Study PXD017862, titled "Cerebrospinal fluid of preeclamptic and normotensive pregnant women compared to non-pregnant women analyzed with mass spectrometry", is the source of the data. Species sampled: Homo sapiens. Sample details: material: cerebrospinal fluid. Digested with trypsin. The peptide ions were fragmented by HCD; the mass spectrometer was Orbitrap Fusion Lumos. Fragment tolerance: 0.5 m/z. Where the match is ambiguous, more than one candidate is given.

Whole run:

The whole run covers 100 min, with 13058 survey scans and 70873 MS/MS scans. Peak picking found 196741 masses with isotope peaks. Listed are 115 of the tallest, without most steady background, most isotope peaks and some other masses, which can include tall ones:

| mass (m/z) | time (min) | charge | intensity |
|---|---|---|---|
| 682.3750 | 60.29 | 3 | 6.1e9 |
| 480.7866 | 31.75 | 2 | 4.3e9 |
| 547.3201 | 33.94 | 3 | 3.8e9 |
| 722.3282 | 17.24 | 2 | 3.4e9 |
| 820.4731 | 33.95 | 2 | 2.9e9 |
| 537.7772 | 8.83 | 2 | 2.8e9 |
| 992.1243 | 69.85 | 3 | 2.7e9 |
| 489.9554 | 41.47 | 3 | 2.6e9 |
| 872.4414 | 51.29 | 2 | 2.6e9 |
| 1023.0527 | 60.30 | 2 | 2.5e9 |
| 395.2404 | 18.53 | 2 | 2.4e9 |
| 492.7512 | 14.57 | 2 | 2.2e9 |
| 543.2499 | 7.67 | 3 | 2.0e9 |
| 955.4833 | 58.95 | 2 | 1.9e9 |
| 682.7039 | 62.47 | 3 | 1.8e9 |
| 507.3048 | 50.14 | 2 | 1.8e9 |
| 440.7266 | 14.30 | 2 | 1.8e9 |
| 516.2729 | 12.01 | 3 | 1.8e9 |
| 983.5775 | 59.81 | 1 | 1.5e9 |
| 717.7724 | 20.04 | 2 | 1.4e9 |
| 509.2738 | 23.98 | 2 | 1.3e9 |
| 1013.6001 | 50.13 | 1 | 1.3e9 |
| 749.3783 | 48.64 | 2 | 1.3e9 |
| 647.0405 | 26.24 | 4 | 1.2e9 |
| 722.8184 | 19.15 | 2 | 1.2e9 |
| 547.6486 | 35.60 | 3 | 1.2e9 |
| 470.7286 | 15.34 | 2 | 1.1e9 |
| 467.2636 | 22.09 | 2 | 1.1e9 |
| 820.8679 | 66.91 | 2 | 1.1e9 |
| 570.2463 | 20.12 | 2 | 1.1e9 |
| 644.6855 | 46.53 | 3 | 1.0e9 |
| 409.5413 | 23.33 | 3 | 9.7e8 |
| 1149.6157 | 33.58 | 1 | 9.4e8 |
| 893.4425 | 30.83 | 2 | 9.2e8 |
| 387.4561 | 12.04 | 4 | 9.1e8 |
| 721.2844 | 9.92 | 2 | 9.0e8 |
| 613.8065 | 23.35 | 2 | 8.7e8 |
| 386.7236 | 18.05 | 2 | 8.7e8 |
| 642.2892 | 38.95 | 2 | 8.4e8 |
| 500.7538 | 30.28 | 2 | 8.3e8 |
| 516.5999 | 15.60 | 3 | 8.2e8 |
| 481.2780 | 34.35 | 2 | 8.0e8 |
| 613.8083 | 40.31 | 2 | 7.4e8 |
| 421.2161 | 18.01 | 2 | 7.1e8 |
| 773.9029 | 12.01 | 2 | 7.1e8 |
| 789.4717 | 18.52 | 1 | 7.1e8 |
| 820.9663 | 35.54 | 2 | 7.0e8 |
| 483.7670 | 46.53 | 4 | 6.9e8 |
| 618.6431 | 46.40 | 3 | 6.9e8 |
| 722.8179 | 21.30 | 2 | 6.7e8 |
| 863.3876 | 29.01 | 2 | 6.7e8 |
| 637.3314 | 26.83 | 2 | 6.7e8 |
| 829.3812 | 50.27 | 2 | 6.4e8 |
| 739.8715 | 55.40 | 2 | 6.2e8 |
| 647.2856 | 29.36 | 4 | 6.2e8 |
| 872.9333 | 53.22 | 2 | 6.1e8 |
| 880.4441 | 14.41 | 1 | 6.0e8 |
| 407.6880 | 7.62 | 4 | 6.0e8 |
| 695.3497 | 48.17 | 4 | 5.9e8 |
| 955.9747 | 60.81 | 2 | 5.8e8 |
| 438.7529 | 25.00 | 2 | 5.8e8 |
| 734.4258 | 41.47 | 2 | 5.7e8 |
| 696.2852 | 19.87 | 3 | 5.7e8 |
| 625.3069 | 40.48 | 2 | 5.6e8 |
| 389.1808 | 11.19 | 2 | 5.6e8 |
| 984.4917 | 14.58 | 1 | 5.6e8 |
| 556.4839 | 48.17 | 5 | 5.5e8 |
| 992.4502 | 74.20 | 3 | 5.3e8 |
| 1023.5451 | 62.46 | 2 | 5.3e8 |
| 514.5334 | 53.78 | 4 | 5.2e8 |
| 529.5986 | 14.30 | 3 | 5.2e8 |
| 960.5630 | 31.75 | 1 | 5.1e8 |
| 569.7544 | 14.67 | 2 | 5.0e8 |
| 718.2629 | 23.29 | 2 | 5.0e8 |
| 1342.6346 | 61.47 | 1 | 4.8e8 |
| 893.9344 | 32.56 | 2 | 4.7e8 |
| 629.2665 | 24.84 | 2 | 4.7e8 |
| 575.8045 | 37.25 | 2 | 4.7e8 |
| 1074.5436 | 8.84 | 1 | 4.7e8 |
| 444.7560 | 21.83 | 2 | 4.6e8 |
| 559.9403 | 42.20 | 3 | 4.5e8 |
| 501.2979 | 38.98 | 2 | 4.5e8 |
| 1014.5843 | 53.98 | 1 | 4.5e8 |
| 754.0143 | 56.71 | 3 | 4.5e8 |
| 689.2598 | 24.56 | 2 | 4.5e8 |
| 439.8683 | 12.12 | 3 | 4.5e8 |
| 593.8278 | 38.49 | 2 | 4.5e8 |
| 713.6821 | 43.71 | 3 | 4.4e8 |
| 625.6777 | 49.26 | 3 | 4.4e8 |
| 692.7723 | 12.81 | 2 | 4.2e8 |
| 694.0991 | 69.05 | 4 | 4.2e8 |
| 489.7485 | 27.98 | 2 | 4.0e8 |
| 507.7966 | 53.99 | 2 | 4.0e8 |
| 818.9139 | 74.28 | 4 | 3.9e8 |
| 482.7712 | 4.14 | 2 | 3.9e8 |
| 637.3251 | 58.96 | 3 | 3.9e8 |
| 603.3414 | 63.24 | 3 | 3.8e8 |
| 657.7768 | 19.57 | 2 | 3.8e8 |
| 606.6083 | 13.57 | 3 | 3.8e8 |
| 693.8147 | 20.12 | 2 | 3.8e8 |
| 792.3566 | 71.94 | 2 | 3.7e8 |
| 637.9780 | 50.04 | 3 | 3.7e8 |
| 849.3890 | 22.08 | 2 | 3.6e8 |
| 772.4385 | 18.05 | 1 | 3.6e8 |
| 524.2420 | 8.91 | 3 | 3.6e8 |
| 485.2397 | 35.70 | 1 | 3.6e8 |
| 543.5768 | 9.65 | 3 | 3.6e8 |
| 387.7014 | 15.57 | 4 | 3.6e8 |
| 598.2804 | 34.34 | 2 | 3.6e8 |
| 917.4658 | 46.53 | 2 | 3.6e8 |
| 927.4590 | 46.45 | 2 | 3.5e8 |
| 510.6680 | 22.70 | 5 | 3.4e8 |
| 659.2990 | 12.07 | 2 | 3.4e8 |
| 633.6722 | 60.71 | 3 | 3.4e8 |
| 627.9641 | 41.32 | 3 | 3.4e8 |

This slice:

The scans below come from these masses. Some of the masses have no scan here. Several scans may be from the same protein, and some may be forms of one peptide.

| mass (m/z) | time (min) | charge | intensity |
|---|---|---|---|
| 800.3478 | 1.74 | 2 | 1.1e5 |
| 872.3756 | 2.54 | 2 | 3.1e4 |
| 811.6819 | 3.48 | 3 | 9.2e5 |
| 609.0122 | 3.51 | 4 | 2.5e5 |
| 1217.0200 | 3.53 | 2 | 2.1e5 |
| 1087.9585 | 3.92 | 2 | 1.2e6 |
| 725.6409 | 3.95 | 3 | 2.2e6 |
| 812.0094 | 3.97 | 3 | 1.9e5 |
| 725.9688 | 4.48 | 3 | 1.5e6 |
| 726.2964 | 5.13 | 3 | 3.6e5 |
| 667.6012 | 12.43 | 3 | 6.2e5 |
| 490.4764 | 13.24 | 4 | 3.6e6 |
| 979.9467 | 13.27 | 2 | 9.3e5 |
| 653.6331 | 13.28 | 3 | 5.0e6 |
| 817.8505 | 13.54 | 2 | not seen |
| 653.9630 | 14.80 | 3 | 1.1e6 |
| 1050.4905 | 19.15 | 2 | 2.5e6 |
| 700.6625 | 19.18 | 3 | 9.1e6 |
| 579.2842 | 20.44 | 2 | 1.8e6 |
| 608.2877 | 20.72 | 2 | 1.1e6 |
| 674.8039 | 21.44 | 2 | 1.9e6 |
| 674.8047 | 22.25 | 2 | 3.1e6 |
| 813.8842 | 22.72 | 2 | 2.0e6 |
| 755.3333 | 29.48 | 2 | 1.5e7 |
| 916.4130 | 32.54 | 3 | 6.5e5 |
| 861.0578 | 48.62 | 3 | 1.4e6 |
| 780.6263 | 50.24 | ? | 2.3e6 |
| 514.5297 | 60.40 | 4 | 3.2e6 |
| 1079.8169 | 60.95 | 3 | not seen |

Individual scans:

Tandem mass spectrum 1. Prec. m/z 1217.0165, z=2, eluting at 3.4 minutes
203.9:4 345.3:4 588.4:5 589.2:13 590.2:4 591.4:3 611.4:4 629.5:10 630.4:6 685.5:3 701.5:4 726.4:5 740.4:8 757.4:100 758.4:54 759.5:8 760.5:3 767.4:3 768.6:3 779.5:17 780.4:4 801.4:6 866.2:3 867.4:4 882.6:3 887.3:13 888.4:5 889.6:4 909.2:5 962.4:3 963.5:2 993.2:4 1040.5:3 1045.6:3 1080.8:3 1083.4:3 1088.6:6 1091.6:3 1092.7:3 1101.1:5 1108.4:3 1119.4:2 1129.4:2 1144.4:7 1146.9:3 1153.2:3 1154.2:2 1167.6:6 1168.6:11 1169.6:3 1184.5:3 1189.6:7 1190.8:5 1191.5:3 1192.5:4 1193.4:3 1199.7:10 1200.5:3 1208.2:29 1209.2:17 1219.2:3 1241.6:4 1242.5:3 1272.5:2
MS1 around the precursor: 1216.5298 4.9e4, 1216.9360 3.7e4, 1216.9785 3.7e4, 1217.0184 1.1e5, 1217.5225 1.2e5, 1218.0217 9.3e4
Peak assignments: {"589.2": "y5", "590.2": "y5 isotope", "726.4": "y6", "962.4": "b9", "1091.6": "b10", "1167.6": "y10-NH3", "1184.5": "y10", "1192.5": "b11", "1193.4": "b11 isotope", "1208.2": "prec-H2O++", "1241.6": "y11", "1242.5": "y11 isotope"}
Best match: EKSSQESGEETGSQENHPQ[Deamidated]ESK
Probability: 0.70
Lower-ranked matches: none found
From: Secretogranin-1 (CHGB, P05060), if the peptide is right

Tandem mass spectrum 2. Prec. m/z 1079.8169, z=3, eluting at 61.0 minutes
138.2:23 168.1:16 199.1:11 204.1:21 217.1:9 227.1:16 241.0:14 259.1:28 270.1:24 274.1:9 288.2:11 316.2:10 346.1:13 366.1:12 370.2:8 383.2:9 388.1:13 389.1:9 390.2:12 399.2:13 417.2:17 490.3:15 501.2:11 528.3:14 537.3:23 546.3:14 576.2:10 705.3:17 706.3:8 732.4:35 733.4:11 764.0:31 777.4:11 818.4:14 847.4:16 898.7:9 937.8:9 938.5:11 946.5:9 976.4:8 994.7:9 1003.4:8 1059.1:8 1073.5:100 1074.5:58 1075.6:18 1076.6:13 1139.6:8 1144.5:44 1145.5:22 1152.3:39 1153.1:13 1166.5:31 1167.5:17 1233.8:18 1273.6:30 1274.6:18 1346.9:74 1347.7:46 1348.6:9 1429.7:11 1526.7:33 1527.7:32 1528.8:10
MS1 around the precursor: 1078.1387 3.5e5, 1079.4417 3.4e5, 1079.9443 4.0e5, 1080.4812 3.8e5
Peak assignments: {"270.1": "b3-H2O", "288.2": "b3", "399.2": "b4-H2O", "417.2": "b4", "490.3": "y3", "528.3": "b5-H2O or y8-H2O++", "537.3": "y8++", "546.3": "b5", "732.4": "y5", "733.4": "y5 isotope", "764.0": "y13++", "847.4": "y6", "976.4": "y7", "994.7": "y17++", "1059.1": "y18++", "1073.5": "y8", "1074.5": "y8 isotope", "1144.5": "y9", "1145.5": "y9 isotope", "1152.3": "y20++", "1233.8": "y21++", "1273.6": "y10", "1274.6": "y10 isotope", "1346.9": "y23++", "1429.7": "y12", "1526.7": "y13", "1527.7": "y13 isotope"}
Best match: ASEEEPEYGEEIKGYPGVQ[Deamidated]APEDLEWER
Probability: 0.95
Lower-ranked matches: none found
From: Secretogranin-1 (CHGB, P05060)

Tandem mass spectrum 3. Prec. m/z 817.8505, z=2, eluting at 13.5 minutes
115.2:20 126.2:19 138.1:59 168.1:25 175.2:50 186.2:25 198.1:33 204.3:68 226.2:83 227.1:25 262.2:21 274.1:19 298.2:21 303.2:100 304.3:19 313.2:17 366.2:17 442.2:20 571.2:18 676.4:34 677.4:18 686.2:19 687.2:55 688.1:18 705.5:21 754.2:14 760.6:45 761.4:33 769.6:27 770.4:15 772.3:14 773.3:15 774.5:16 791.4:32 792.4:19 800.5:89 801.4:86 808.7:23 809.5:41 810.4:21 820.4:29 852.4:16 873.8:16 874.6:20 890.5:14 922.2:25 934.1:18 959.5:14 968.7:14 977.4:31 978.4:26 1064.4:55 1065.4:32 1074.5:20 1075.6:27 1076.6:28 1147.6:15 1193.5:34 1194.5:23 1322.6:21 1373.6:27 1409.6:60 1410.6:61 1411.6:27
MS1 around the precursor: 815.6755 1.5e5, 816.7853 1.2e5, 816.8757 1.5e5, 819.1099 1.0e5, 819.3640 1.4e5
Peak assignments: {"175.2": "y1", "198.1": "a2", "226.2": "b2", "303.2": "y2", "313.2": "b3", "442.2": "b4", "571.2": "b5", "676.4": "y5", "677.4": "y5 isotope", "705.5": "y11++", "769.6": "y12++", "773.3": "y6-H2O", "791.4": "y6", "792.4": "y6 isotope", "808.7": "prec-H2O++", "959.5": "b8 or y7-H2O", "977.4": "y7", "1064.4": "y8", "1065.4": "y8 isotope", "1193.5": "y9", "1194.5": "y9 isotope", "1322.6": "y10", "1409.6": "y11", "1410.6": "y11 isotope"}
Best match: PQSEESWDEEDKR
Probability: 0.99
Lower-ranked matches: none found
From: Secretogranin-1 (CHGB, P05060)

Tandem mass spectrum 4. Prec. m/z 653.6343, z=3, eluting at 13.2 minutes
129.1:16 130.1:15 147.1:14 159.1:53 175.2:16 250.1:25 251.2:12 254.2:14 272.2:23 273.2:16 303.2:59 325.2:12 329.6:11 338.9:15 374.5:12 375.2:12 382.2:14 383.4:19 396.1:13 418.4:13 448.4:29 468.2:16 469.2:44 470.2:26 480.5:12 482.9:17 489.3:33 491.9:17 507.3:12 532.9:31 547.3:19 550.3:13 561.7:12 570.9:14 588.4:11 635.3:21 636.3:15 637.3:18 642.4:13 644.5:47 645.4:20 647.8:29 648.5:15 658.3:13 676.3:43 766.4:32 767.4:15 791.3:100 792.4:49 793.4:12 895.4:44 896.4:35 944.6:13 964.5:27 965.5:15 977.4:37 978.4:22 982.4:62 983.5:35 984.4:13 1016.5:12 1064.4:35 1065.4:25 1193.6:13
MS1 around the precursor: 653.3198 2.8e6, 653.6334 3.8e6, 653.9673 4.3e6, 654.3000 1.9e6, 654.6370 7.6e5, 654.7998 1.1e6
Relative to scan 3, this peptide measures about 324.19 Da heavier. Recurring here: that scan's y1, y2, y5, y6, y7, y8 and y9. Moved by the same mass: scan 3's b2 to 550.3 (b5 here), b3 to 637.3 (b6 here), b4 to 766.4 (b7 here), b5 to 895.4 (b8 here).
Peak assignments: {"159.1": "imm(W)", "175.2": "y1", "303.2": "y2", "325.2": "b3", "448.4": "b8++", "482.9": "b9-H2O++", "489.3": "y7++", "491.9": "b9++", "532.9": "y8++", "547.3": "y4", "550.3": "b5", "588.4": "y9-H2O++", "637.3": "b6", "642.4": "b11++", "647.8": "prec-H2O+++", "658.3": "y5-H2O", "676.3": "y5", "766.4": "b7", "767.4": "b7 isotope", "791.3": "y6", "792.4": "y6 isotope", "895.4": "b8", "944.6": "y15++", "977.4": "y7", "978.4": "y7 isotope", "982.4": "b9", "983.5": "b9 isotope", "1064.4": "y8", "1065.4": "y8 isotope", "1193.6": "y9"}
Best match: APRPQSEESWDEEDKR
Probability: 0.99
Lower-ranked matches: none found
From: Secretogranin-1 (CHGB, P05060)

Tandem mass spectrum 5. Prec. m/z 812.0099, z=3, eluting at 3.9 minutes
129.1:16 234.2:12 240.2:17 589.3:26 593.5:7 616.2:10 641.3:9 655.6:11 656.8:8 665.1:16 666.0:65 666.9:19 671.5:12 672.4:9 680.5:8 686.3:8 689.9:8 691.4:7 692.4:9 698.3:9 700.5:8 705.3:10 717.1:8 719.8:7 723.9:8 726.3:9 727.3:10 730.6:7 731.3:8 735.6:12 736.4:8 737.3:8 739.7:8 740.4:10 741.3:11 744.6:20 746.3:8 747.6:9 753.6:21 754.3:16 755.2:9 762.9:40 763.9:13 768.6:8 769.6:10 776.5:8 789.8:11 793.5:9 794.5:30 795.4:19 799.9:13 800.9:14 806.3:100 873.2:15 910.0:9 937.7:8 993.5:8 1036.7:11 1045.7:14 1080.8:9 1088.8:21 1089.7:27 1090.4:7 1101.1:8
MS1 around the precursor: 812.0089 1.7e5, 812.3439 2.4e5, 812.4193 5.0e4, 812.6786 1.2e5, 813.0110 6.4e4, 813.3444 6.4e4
Peak assignments: {"129.1": "y1-H2O", "234.2": "y2", "240.2": "b2-H2O", "589.3": "y5", "593.5": "y10++", "616.2": "b12-H2O++ or b17+++", "726.3": "y6", "776.5": "b7", "806.3": "prec-H2O+++", "873.2": "y16++", "1036.7": "b19++ or y19-H2O++", "1045.7": "y19++", "1088.8": "y20++", "1101.1": "b20++"}
Best match: EKSSQESGEETGSQ[Deamidated]ENHPQ[Deamidated]ESK
Probability: 0.35
Lower-ranked matches: EKSSQ[Deamidated]ESGEETGSQENHPQ[Deamidated]ESK - 0.25; EKSSQESGEETGSQEN[Deamidated]HPQ[Deamidated]ESK - 0.25
From: Secretogranin-1 (CHGB, P05060)

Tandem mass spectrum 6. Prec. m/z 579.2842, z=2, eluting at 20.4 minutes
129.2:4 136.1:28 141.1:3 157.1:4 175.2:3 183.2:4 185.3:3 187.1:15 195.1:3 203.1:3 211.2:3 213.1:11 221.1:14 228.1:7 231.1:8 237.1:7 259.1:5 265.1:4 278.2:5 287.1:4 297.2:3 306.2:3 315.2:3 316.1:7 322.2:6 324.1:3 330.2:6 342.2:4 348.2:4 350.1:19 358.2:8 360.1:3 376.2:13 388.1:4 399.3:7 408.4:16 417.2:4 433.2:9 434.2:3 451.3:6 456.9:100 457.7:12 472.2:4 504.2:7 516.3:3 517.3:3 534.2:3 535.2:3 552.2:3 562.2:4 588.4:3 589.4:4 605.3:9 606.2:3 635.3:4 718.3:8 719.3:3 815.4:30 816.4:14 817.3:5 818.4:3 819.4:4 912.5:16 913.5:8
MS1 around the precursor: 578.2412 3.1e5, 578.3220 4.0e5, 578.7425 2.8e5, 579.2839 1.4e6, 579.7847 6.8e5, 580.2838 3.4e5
Peak assignments: {"228.1": "b3-H2O", "278.2": "y2", "315.2": "a4", "408.4": "y7++", "456.9": "y8++", "504.2": "y4", "605.3": "y5", "606.2": "y5 isotope", "718.3": "y6", "719.3": "y6 isotope", "815.4": "y7", "816.4": "y7 isotope", "912.5": "y8", "913.5": "y8 isotope"}
Best match: SSAPPITPECR
Probability: 0.99
Lower-ranked matches: none found
From: Secretogranin-1 (CHGB, P05060)

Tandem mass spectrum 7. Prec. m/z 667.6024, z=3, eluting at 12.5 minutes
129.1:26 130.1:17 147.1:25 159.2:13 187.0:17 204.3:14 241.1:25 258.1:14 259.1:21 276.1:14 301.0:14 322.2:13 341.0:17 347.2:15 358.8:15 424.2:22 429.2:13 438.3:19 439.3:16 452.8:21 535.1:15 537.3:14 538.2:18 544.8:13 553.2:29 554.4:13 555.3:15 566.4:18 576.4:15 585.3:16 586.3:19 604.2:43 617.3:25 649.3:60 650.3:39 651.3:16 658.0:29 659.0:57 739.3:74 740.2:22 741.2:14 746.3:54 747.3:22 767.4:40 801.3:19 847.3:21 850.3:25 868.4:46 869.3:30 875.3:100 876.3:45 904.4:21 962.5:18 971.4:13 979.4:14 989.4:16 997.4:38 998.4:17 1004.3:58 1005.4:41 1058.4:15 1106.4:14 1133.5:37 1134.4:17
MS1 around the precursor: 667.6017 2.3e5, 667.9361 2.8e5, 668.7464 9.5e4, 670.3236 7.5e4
Peak assignments: {"129.1": "y1-H2O", "147.1": "y1", "187.0": "b3++", "258.1": "y2-H2O", "276.1": "y2", "438.3": "b7++", "553.2": "y4", "554.4": "y4 isotope", "617.3": "b5", "739.3": "y6", "740.2": "y6 isotope", "746.3": "b6", "747.3": "b6 isotope", "847.3": "a7", "850.3": "y7-H2O", "868.4": "y7", "869.3": "y7 isotope", "875.3": "b7", "876.3": "b7 isotope", "997.4": "y8", "998.4": "y8 isotope", "1004.3": "b8", "1005.4": "b8 isotope", "1133.5": "b9", "1134.4": "b9 isotope"}
Best match: SQ[Deamidated]REDEEEEEGENYQ[Deamidated]K
Probability: 0.95
Lower-ranked matches: none found
From: Secretogranin-1 (CHGB, P05060)

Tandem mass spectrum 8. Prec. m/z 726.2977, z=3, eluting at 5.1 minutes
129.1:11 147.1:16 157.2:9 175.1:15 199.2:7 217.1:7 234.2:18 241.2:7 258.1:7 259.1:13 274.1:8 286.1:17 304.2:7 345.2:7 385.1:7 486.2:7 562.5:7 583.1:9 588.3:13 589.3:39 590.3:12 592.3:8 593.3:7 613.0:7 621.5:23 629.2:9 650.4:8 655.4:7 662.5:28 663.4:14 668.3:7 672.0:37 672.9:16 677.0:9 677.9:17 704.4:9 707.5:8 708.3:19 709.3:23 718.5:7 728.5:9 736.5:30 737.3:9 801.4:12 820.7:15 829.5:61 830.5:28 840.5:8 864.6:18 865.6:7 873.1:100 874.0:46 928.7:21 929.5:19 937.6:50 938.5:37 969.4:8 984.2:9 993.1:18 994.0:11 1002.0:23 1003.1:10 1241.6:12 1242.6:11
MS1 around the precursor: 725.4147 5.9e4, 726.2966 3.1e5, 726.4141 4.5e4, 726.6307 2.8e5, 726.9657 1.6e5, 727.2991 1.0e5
Peak assignments: {"129.1": "y1-H2O", "147.1": "y1", "157.2": "b2-H2O", "175.1": "b2", "234.2": "y2", "286.1": "b3-H2O", "304.2": "b3", "345.2": "y3-H2O", "589.3": "y5", "590.3": "y5 isotope", "621.5": "y11++", "668.3": "y18+++", "672.0": "y12++", "708.3": "y6-H2O", "709.3": "y6-NH3", "736.5": "y13++", "829.5": "y15++", "840.5": "y7", "873.1": "y16++", "937.6": "y17++", "969.4": "y8", "993.1": "y18-H2O++", "1002.0": "y18++", "1241.6": "y11", "1242.6": "y11 isotope"}
Best match: SSQ[Deamidated]ESGEETGSQENHPQ[Deamidated]ESK
Probability: 0.75
Lower-ranked matches: SSQ[Deamidated]ESGEETGSQEN[Deamidated]HPQESK - 0.15
From: Secretogranin-1 (CHGB, P05060)

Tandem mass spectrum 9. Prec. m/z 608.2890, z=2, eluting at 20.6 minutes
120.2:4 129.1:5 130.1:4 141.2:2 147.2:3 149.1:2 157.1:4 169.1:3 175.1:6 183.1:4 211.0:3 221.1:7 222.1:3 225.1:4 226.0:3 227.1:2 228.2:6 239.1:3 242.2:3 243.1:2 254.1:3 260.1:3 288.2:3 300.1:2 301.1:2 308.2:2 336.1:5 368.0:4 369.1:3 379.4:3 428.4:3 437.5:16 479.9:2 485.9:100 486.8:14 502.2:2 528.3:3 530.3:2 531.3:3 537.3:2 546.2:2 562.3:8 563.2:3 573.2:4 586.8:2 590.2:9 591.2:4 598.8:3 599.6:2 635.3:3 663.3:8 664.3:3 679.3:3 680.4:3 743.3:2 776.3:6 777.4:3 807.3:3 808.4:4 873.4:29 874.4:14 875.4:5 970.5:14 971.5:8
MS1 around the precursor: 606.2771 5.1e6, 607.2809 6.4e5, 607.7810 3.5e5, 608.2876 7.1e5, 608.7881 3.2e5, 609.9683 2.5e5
Peak assignments: none made
Best match: no confident match

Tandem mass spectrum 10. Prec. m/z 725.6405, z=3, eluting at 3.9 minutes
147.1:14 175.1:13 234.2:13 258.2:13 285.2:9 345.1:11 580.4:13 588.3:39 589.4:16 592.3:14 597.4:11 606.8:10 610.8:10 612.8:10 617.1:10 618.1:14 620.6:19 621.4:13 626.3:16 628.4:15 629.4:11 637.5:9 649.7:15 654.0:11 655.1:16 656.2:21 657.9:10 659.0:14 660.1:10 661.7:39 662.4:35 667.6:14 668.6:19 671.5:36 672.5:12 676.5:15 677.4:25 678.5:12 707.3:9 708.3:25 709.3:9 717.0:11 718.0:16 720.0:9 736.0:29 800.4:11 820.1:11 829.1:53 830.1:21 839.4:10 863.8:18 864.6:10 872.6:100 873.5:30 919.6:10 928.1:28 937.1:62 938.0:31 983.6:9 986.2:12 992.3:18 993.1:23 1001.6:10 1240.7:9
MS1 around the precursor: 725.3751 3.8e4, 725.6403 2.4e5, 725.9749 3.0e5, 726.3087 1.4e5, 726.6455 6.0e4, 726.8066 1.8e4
Peak assignments: {"147.1": "y1", "175.1": "b2", "234.2": "y2", "345.1": "y3-H2O", "588.3": "y5", "589.4": "y5 isotope", "592.3": "y10++", "668.6": "b13++", "671.5": "y12++", "707.3": "y6-H2O", "708.3": "y6-NH3", "709.3": "y6-NH3 isotope", "720.0": "prec-H2O+++", "736.0": "y13++", "800.4": "y14++", "829.1": "y15++", "839.4": "y7", "872.6": "y16++", "937.1": "y17++", "992.3": "b10", "1240.7": "y11"}
Best match: SSQESGEETGSQENHPQESK
Probability: 0.99
Lower-ranked matches: none found
From: Secretogranin-1 (CHGB, P05060)

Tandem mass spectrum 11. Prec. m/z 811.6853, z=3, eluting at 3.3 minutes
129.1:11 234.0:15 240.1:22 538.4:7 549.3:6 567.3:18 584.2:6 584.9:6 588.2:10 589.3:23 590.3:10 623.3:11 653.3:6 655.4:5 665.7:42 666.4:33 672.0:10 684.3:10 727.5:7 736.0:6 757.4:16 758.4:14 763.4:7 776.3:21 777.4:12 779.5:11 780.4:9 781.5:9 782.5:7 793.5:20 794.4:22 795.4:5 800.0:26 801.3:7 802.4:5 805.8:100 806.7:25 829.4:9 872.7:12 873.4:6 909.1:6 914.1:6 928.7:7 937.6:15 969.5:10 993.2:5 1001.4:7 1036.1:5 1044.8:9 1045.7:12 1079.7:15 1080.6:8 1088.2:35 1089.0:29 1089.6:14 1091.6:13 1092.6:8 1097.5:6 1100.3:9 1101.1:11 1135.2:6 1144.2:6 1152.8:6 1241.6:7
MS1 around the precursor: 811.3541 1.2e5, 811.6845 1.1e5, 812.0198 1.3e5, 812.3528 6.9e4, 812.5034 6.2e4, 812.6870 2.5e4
Relative to scan 10, this peptide measures about 258.13 Da heavier. The peaks in common include that scan's y2, y12++, y15++, y16++ and y17++. Moved by the same mass: scan 10's y7 to 1097.5 (y9 here).
Peak assignments: {"129.1": "y1-H2O", "234.0": "y2", "240.1": "b2-H2O", "549.3": "y9++", "588.2": "b11-NH3++ or b11-H2O++", "589.3": "y5", "590.3": "y5 isotope", "672.0": "y12++", "727.5": "y13-H2O++", "776.3": "b7", "777.4": "b7 isotope", "805.8": "prec-H2O+++", "829.4": "y15++", "872.7": "y16++", "914.1": "b17-H2O++", "937.6": "y17++", "969.5": "y8", "1001.4": "y18++", "1044.8": "y19++", "1079.7": "y20-H2O++ or y9-H2O", "1088.2": "y20++", "1091.6": "b10 or b20-H2O++", "1097.5": "y9", "1100.3": "b20++", "1152.8": "y21++", "1241.6": "y11"}
Best match: EKSSQESGEETGSQENHPQ[Deamidated]ESK
Probability: 0.75
Lower-ranked matches: EKSSQESGEETGSQEN[Deamidated]HPQESK - 0.20
From: Secretogranin-1 (CHGB, P05060)

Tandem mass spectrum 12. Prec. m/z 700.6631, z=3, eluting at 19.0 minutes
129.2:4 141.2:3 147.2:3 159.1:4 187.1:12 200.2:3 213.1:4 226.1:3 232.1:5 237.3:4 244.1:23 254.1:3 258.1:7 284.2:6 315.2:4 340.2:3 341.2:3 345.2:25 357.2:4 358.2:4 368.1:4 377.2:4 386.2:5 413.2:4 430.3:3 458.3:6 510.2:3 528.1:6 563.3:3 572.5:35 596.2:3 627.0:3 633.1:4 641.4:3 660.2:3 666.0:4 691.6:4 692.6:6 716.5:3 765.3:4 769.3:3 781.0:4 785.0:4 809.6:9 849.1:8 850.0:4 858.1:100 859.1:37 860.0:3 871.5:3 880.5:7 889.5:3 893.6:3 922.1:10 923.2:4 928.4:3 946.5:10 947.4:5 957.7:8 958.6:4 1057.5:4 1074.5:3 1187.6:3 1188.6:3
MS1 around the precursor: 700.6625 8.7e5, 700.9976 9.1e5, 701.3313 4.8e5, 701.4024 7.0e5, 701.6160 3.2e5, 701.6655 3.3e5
Peak assignments: {"147.2": "y1", "159.1": "a2", "187.1": "b2", "315.2": "b4", "368.1": "b5-H2O", "377.2": "y3", "386.2": "b5", "563.3": "y5", "572.5": "y16+++", "716.5": "y13++", "781.0": "y14++", "809.6": "y15++", "858.1": "y16++", "871.5": "y8-H2O", "889.5": "y8", "893.6": "y17++", "922.1": "y18++", "946.5": "y9", "947.4": "y9 isotope", "957.7": "y19++", "1057.5": "y10-NH3", "1074.5": "y10", "1187.6": "y11", "1188.6": "y11 isotope"}
Best match: GEAGAPGEEDIQGPTKADTEK
Probability: 0.98
Lower-ranked matches: none found
From: Secretogranin-1 (CHGB, P05060)

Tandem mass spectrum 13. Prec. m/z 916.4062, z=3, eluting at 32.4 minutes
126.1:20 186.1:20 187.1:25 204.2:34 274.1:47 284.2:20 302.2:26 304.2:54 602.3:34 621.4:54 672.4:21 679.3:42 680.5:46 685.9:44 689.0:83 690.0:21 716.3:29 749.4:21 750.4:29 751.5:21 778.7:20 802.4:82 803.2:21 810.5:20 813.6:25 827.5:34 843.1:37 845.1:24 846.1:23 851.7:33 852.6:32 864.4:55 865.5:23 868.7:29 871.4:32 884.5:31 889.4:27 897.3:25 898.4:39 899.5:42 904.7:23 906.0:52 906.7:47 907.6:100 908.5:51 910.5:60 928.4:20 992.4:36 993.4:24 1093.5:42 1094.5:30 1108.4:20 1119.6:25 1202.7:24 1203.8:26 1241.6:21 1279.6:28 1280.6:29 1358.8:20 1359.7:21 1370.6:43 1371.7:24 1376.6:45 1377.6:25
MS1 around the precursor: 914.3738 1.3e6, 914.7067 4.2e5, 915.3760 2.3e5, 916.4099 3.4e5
Peak assignments: {"187.1": "b2", "274.1": "a3", "302.2": "b3", "304.2": "y2", "621.4": "b11++", "679.3": "y5", "685.9": "b12++", "689.0": "y12++", "716.3": "b7-H2O", "750.4": "y6", "827.5": "b15++", "864.4": "y7", "865.5": "y7 isotope", "897.3": "y23+++", "992.4": "y8", "993.4": "y8 isotope", "1093.5": "y9", "1108.4": "b20++", "1241.6": "b11", "1279.6": "y11", "1280.6": "y22++", "1370.6": "b12", "1371.7": "b12 isotope", "1376.6": "y12", "1377.6": "y12 isotope"}
Best match: GEDSSEEKHLEEPGETQNAFLN[Deamidated]ER isolated at M+1
Probability: 0.90
Lower-ranked matches: none found
From: Secretogranin-1 (CHGB, P05060)

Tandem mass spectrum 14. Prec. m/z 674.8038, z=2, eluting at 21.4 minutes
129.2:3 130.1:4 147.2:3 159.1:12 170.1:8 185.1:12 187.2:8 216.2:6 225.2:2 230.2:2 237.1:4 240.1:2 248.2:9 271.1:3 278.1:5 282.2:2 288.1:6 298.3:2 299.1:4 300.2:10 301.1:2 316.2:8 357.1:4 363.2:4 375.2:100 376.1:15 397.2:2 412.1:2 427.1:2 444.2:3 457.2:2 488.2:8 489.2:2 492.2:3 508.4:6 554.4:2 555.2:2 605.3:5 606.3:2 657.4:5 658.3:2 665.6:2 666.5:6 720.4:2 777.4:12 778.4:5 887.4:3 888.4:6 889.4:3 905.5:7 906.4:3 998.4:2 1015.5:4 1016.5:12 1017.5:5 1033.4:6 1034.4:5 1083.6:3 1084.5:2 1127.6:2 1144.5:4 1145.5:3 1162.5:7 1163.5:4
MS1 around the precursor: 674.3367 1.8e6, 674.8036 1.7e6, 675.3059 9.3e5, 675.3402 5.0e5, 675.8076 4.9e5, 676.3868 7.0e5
Peak assignments: {"129.2": "y1-H2O", "130.1": "y1-NH3", "147.2": "y1", "230.2": "y2-H2O", "248.2": "y2", "288.1": "a2", "299.1": "b2-NH3", "316.2": "b2", "363.2": "y3", "427.1": "b3-NH3", "444.2": "b3", "492.2": "y4", "554.4": "b4-H2O", "605.3": "y5", "606.3": "y5 isotope", "777.4": "y7", "778.4": "y7 isotope", "887.4": "y8-H2O", "888.4": "y8-NH3", "889.4": "y8-NH3 isotope", "905.5": "y8", "906.4": "y8 isotope", "1015.5": "y9-H2O", "1016.5": "y9-NH3", "1017.5": "y9-NH3 isotope", "1033.4": "y9", "1034.4": "y9 isotope", "1083.6": "b9-H2O", "1144.5": "y10-H2O", "1162.5": "y10", "1163.5": "y10 isotope"}
Best match: WQ[Deamidated]QQGDLQ[Deamidated]DTK
Probability: 0.99
Lower-ranked matches: none found
From: Secretogranin-1 (CHGB, P05060)

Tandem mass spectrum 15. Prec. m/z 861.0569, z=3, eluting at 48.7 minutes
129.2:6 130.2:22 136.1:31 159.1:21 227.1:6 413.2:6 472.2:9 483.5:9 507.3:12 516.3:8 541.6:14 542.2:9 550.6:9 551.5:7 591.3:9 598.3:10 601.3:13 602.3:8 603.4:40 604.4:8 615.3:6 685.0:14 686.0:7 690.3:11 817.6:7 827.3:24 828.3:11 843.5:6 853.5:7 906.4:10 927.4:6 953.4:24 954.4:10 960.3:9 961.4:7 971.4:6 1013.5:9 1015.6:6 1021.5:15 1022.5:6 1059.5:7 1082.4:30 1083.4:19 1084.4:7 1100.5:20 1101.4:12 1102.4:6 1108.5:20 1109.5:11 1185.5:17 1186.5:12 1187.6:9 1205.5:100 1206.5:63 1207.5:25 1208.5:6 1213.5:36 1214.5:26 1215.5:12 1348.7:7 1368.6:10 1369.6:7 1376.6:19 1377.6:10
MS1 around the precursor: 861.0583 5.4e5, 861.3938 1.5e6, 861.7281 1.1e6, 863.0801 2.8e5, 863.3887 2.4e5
Peak assignments: {"129.2": "y1-H2O", "136.1": "imm(Y)", "159.1": "imm(W)", "472.2": "b4", "507.3": "b8++", "550.6": "b9++", "591.3": "y5", "601.3": "b5", "603.4": "y11++", "685.0": "y12++", "690.3": "y6", "827.3": "b7", "828.3": "b7 isotope", "906.4": "y8", "1013.5": "b8", "1021.5": "y9", "1022.5": "y9 isotope", "1082.4": "b9-H2O", "1100.5": "b9", "1101.4": "b9 isotope", "1108.5": "y10", "1109.5": "y10 isotope", "1185.5": "a10", "1205.5": "y11", "1206.5": "y11 isotope", "1213.5": "b10", "1214.5": "b10 isotope", "1368.6": "y12", "1369.6": "y12 isotope", "1376.6": "b11", "1377.6": "b11 isotope"}
Best match: ERADEPQ[Deamidated]WSLYPSDSQ[Deamidated]VSEEVK
Probability: 0.95
Lower-ranked matches: none found
From: Secretogranin-1 (CHGB, P05060)

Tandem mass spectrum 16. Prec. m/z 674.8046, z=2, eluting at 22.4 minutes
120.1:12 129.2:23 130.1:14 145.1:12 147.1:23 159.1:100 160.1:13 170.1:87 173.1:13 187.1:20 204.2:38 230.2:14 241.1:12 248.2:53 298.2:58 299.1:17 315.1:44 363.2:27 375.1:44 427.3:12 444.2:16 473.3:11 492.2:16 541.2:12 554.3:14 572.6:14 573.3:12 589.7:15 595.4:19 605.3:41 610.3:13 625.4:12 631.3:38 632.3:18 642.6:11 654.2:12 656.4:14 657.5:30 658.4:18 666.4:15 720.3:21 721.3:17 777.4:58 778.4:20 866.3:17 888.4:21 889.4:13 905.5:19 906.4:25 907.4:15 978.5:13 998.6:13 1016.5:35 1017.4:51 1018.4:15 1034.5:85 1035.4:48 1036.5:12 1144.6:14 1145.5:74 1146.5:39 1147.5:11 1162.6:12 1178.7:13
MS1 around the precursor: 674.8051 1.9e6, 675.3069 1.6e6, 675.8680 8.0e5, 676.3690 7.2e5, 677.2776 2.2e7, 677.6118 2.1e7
The same precursor as scan 14. A modification may sit on another residue here, which would move the fragments between the two sites. The peaks in common include scan 14's y1, y2, y3, y4, y5, y7, y8 and y10.
Peak assignments: {"147.1": "y1", "230.2": "y2-H2O", "248.2": "y2", "298.2": "b2-NH3", "315.1": "b2", "363.2": "y3", "444.2": "b3", "492.2": "y4", "554.3": "b4-H2O", "605.3": "y5", "720.3": "y6", "777.4": "y7", "778.4": "y7 isotope", "888.4": "y8-NH3", "889.4": "y8-NH3 isotope", "905.5": "y8", "1017.4": "y9-NH3", "1018.4": "y9-NH3 isotope", "1034.5": "y9", "1035.4": "y9 isotope", "1145.5": "y10-NH3", "1146.5": "y10-NH3 isotope", "1162.6": "y10"}
Best match: WQQ[Deamidated]QGDLQ[Deamidated]DTK
Probability: 0.95
Lower-ranked matches: none found
From: Secretogranin-1 (CHGB, P05060)

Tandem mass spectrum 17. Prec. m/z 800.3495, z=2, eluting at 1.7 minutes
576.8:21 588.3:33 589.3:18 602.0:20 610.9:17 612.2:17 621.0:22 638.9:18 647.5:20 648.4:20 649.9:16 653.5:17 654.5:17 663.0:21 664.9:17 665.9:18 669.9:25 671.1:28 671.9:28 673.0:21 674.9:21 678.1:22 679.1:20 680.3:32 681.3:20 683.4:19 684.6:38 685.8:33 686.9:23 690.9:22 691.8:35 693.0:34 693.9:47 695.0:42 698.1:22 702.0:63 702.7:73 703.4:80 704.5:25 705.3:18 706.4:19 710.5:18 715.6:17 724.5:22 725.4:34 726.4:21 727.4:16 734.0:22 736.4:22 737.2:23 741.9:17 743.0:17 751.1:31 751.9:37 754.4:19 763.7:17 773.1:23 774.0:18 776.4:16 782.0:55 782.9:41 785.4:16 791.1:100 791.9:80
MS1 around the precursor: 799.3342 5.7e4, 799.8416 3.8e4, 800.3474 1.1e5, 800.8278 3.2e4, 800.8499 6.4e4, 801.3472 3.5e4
Peak assignments: {"588.3": "y5", "725.4": "y6", "726.4": "y6 isotope", "791.1": "prec-H2O++"}
Best match: EETGSQENHPQESK
Probability: 0.35
Lower-ranked matches: none found
From: Secretogranin-1 (CHGB, P05060), if the peptide is right

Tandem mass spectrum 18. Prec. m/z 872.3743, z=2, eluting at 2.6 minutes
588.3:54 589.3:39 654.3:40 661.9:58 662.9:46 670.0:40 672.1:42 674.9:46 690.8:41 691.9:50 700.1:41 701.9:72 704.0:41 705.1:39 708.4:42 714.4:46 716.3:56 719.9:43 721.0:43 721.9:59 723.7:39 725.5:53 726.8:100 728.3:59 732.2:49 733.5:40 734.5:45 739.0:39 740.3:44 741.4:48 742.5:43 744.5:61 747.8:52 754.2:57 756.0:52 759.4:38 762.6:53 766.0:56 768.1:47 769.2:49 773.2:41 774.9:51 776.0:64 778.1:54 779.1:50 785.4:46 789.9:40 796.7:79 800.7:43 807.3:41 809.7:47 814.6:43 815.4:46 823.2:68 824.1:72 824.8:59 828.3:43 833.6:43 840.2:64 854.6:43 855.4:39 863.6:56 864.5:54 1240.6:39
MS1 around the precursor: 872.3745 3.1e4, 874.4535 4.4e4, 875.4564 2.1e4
Peak assignments: {"588.3": "y5", "725.5": "y6", "863.6": "prec-H2O++", "1240.6": "y11"}
Best match: SGEETGSQENHPQESK
Probability: 0.45
Lower-ranked matches: none found
From: Secretogranin-1 (CHGB, P05060), if the peptide is right

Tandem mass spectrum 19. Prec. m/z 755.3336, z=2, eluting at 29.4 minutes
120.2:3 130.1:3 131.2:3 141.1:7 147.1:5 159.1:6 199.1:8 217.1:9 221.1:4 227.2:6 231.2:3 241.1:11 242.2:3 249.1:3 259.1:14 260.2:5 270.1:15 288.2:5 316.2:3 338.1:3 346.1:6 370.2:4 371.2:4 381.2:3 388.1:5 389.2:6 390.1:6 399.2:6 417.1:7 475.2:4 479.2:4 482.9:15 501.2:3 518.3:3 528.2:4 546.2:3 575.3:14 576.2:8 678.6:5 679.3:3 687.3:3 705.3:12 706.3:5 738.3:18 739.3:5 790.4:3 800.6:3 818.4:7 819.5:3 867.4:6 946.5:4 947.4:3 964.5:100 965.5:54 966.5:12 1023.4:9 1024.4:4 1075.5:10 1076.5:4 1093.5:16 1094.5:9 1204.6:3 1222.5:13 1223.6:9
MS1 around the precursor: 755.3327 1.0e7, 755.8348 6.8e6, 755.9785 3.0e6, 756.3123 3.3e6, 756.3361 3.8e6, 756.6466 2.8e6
Compared with scan 2, the neutral mass is about 1727.78 Da lighter. Shared peaks include scan 2's b3, b4 and b5. Moved by the same mass, divided by the ion's charge: that scan's y23++ to 482.9 (y8++ here).
Peak assignments: {"130.1": "y1-NH3", "141.1": "b2-H2O", "147.1": "y1", "159.1": "b2", "270.1": "b3-H2O", "288.2": "b3", "371.2": "y3-H2O", "399.2": "b4-H2O", "417.1": "b4", "482.9": "y8++", "501.2": "y4-NH3", "518.3": "y4", "528.2": "b5-H2O", "546.2": "b5", "575.3": "y5", "738.3": "y6", "739.3": "y6 isotope", "867.4": "y7", "946.5": "y8-H2O", "964.5": "y8", "965.5": "y8 isotope", "1075.5": "y9-H2O", "1093.5": "y9", "1094.5": "y9 isotope", "1204.6": "y10-H2O", "1222.5": "y10", "1223.6": "y10 isotope"}
Best match: ASEEEPEYGEEIK
Probability: 0.99
Lower-ranked matches: none found
From: Secretogranin-1 (CHGB, P05060)

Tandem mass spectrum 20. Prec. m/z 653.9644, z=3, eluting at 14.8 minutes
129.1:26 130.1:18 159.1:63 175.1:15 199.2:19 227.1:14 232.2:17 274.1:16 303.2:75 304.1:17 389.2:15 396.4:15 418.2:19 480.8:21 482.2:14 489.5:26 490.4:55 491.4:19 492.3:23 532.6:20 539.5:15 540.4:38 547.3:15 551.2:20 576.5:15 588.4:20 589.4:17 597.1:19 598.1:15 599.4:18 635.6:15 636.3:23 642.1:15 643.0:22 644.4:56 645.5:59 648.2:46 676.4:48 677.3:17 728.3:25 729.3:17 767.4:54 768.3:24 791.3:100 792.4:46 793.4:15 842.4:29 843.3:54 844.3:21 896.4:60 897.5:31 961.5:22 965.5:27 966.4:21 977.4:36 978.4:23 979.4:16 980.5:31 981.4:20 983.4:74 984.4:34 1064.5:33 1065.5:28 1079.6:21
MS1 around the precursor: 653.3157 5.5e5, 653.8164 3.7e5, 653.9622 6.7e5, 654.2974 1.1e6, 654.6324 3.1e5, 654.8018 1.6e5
Compared with scan 4, the neutral mass is about 0.99 Da heavier. Shared peaks include scan 4's y1, y2, y4, y5, y6, y7, y8 and y8++.
Peak assignments: {"159.1": "imm(W)", "175.1": "y1", "274.1": "y4++", "303.2": "y2", "396.4": "y6++", "418.2": "y3", "492.3": "b9++", "532.6": "y8++", "547.3": "y4", "551.2": "b5", "576.5": "b10-H2O++", "588.4": "y9-H2O++", "597.1": "y9++", "643.0": "b11++", "648.2": "prec-H2O+++", "676.4": "y5", "677.3": "y5 isotope", "767.4": "b7", "768.3": "b7 isotope", "791.3": "y6", "792.4": "y6 isotope", "896.4": "b8 or y14++", "977.4": "y7", "978.4": "y7 isotope", "983.4": "b9", "984.4": "b9 isotope", "1064.5": "y8", "1065.5": "y8 isotope"}
Best match: APRPQ[Deamidated]SEESWDEEDKR
Probability: 0.85
Lower-ranked matches: none found
From: Secretogranin-1 (CHGB, P05060)

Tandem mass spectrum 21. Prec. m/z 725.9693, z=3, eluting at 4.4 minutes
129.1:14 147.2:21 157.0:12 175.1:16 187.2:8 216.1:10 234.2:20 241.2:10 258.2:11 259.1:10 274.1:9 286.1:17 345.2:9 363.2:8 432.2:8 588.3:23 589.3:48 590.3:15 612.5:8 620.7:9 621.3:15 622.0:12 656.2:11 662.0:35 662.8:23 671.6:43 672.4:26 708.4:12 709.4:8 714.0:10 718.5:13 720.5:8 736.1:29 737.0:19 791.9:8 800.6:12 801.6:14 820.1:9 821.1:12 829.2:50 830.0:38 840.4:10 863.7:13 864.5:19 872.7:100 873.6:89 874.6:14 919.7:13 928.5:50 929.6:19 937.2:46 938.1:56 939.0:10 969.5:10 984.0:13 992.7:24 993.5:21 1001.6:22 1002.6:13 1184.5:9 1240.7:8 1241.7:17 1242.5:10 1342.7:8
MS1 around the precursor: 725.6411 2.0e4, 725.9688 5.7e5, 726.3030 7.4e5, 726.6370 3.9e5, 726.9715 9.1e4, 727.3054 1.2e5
Against scan 10, the neutral mass is about 0.99 Da heavier. Shared peaks include scan 10's b2, y1, y2, y12++, y15++, y16++ and y17++.
Peak assignments: {"129.1": "y1-H2O", "147.2": "y1", "157.0": "b2-H2O", "175.1": "b2", "234.2": "y2", "363.2": "y3", "432.2": "b4", "589.3": "y5", "590.3": "y5 isotope", "612.5": "y11-H2O++", "621.3": "y11++", "671.6": "y12++", "708.4": "y6-H2O", "791.9": "y14-H2O++", "829.2": "y15++", "840.4": "y7", "872.7": "y16++", "928.5": "y17-H2O++", "937.2": "y17++", "969.5": "y8", "1001.6": "y18++", "1184.5": "y10", "1241.7": "y11", "1242.5": "y11 isotope", "1342.7": "y12"}
Best match: SSQESGEETGSQENHPQ[Deamidated]ESK
Probability: 0.80
Lower-ranked matches: SSQESGEETGSQEN[Deamidated]HPQESK - 0.15
From: Secretogranin-1 (CHGB, P05060)

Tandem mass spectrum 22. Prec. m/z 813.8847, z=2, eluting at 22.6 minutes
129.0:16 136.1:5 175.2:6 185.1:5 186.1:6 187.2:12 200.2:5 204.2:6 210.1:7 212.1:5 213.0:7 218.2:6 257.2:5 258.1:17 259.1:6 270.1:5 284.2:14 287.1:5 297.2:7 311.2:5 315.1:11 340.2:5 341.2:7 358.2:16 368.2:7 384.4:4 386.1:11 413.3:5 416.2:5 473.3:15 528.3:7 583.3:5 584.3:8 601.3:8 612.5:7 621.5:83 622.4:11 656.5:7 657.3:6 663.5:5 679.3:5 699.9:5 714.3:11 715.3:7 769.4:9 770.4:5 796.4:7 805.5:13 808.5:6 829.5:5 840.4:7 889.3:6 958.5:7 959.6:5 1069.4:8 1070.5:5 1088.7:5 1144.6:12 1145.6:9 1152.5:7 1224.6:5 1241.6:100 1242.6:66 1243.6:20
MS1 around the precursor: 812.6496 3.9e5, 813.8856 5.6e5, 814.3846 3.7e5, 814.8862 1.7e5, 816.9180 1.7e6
Compared with scan 12, the neutral mass is about 473.21 Da lighter. Shared peaks include that scan's b2, b4 and b5. Shifted by that mass, divided by the ion's charge: scan 12's y8 to 416.2 (y4 here), y9 to 473.3 (y5 here), y10 to 601.3 (y6 here), y11 to 714.3 (y7 here), y16++ to 621.5 (y12++ here).
Peak assignments: {"187.2": "b2", "200.2": "y2-H2O", "218.2": "y2", "258.1": "b3", "287.1": "a4", "297.2": "b4-H2O", "315.1": "b4", "358.2": "a5", "368.2": "b5-H2O", "386.1": "b5", "416.2": "y4", "473.3": "y5", "583.3": "y6-H2O", "584.3": "y6-NH3", "601.3": "y6", "621.5": "y12++", "714.3": "y7", "769.4": "b16++", "829.5": "y8", "958.5": "y9", "959.6": "y9 isotope", "1144.6": "y11", "1145.6": "y11 isotope", "1224.6": "y12-NH3", "1241.6": "y12", "1242.6": "y12 isotope"}
Best match: GEAGAPGEEDIQGPTKA
Probability: 0.99
Lower-ranked matches: none found
From: Secretogranin-1 (CHGB, P05060)

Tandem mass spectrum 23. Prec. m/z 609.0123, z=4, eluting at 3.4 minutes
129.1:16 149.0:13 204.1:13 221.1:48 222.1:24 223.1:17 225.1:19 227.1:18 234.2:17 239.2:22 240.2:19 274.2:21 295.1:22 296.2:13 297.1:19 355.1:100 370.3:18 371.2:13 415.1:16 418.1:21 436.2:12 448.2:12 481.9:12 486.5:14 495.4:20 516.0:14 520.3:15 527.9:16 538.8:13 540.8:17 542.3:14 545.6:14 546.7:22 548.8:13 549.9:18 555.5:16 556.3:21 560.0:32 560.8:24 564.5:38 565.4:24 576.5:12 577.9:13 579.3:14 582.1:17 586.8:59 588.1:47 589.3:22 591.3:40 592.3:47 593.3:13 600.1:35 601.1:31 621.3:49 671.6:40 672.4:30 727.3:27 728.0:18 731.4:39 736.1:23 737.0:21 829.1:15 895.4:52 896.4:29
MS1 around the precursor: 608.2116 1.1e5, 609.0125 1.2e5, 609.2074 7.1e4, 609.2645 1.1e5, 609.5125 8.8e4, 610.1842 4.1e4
Peak assignments: {"129.1": "y1-H2O", "234.2": "y2", "481.9": "b9++", "542.3": "b5-H2O", "621.3": "y11++", "671.6": "y12++"}
Best match: EKSSQESGEETGSQENHPQ[Deamidated]ESK
Probability: 0.50
Lower-ranked matches: EKSSQESGEETGSQ[Deamidated]ENHPQESK - 0.25; EKSSQESGEETGSQEN[Deamidated]HPQESK - 0.10
From: Secretogranin-1 (CHGB, P05060)

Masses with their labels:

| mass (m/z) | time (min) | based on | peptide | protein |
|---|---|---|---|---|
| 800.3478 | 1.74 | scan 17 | EETGSQENHPQESK (only a guess) | CHGB, if the peptide is right |
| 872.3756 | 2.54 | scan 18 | SGEETGSQENHPQESK (only a guess) | CHGB, if the peptide is right |
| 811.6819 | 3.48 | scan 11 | EKSSQESGEETGSQENHPQ[Deamidated]ESK (site uncertain) | CHGB |
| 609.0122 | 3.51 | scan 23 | EKSSQESGEETGSQENHPQ[Deamidated]ESK (site uncertain) | CHGB |
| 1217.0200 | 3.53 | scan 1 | EKSSQESGEETGSQENHPQ[Deamidated]ESK (uncertain) | CHGB, if the peptide is right |
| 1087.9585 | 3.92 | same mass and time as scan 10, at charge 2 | SSQESGEETGSQENHPQESK | CHGB |
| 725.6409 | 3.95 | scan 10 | SSQESGEETGSQENHPQESK | CHGB |
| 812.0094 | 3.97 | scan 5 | EKSSQESGEETGSQ[Deamidated]ENHPQ[Deamidated]ESK (site uncertain) | CHGB |
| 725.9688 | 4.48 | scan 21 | SSQESGEETGSQENHPQ[Deamidated]ESK (site uncertain) | CHGB |
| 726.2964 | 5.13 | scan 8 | SSQ[Deamidated]ESGEETGSQENHPQ[Deamidated]ESK (site uncertain) | CHGB |
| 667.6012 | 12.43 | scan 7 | SQ[Deamidated]REDEEEEEGENYQ[Deamidated]K | CHGB |
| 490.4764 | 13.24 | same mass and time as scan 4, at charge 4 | APRPQSEESWDEEDKR | CHGB |
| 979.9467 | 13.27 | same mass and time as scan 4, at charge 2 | APRPQSEESWDEEDKR | CHGB |
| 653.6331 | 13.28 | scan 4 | APRPQSEESWDEEDKR | CHGB |
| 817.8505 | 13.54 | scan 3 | PQSEESWDEEDKR | CHGB |
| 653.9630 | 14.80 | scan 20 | APRPQ[Deamidated]SEESWDEEDKR | CHGB |
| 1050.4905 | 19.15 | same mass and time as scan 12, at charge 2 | GEAGAPGEEDIQGPTKADTEK | CHGB |
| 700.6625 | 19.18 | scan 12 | GEAGAPGEEDIQGPTKADTEK | CHGB |
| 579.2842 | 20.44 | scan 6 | SSAPPITPECR | CHGB |
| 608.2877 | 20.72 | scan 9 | unknown | - |
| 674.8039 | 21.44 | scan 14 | WQ[Deamidated]QQGDLQ[Deamidated]DTK | CHGB |
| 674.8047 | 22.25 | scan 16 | WQQ[Deamidated]QGDLQ[Deamidated]DTK | CHGB |
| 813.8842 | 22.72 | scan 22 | GEAGAPGEEDIQGPTKA | CHGB |
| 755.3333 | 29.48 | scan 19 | ASEEEPEYGEEIK | CHGB |
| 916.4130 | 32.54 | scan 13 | GEDSSEEKHLEEPGETQNAFLN[Deamidated]ER isolated at M+1 | CHGB |
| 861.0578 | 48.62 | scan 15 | ERADEPQ[Deamidated]WSLYPSDSQ[Deamidated]VSEEVK | CHGB |
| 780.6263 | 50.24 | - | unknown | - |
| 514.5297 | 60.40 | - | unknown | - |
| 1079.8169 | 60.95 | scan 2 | ASEEEPEYGEEIKGYPGVQ[Deamidated]APEDLEWER | CHGB |

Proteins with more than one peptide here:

- Scans 2, 3, 4, 5, 6, 7, 8, 10, 11, 12, 13, 14, 15, 16, 19, 20, 21, 22 and 23: 13 peptides of Secretogranin-1 (CHGB, P05060). These scans cover residues 48-58, 102-122, 132-153, 160-175, 179-202, 233-254, 334-361, 372-387 and 483-493 of its 677 residues. Scans 1, 17 and 18 may belong here too.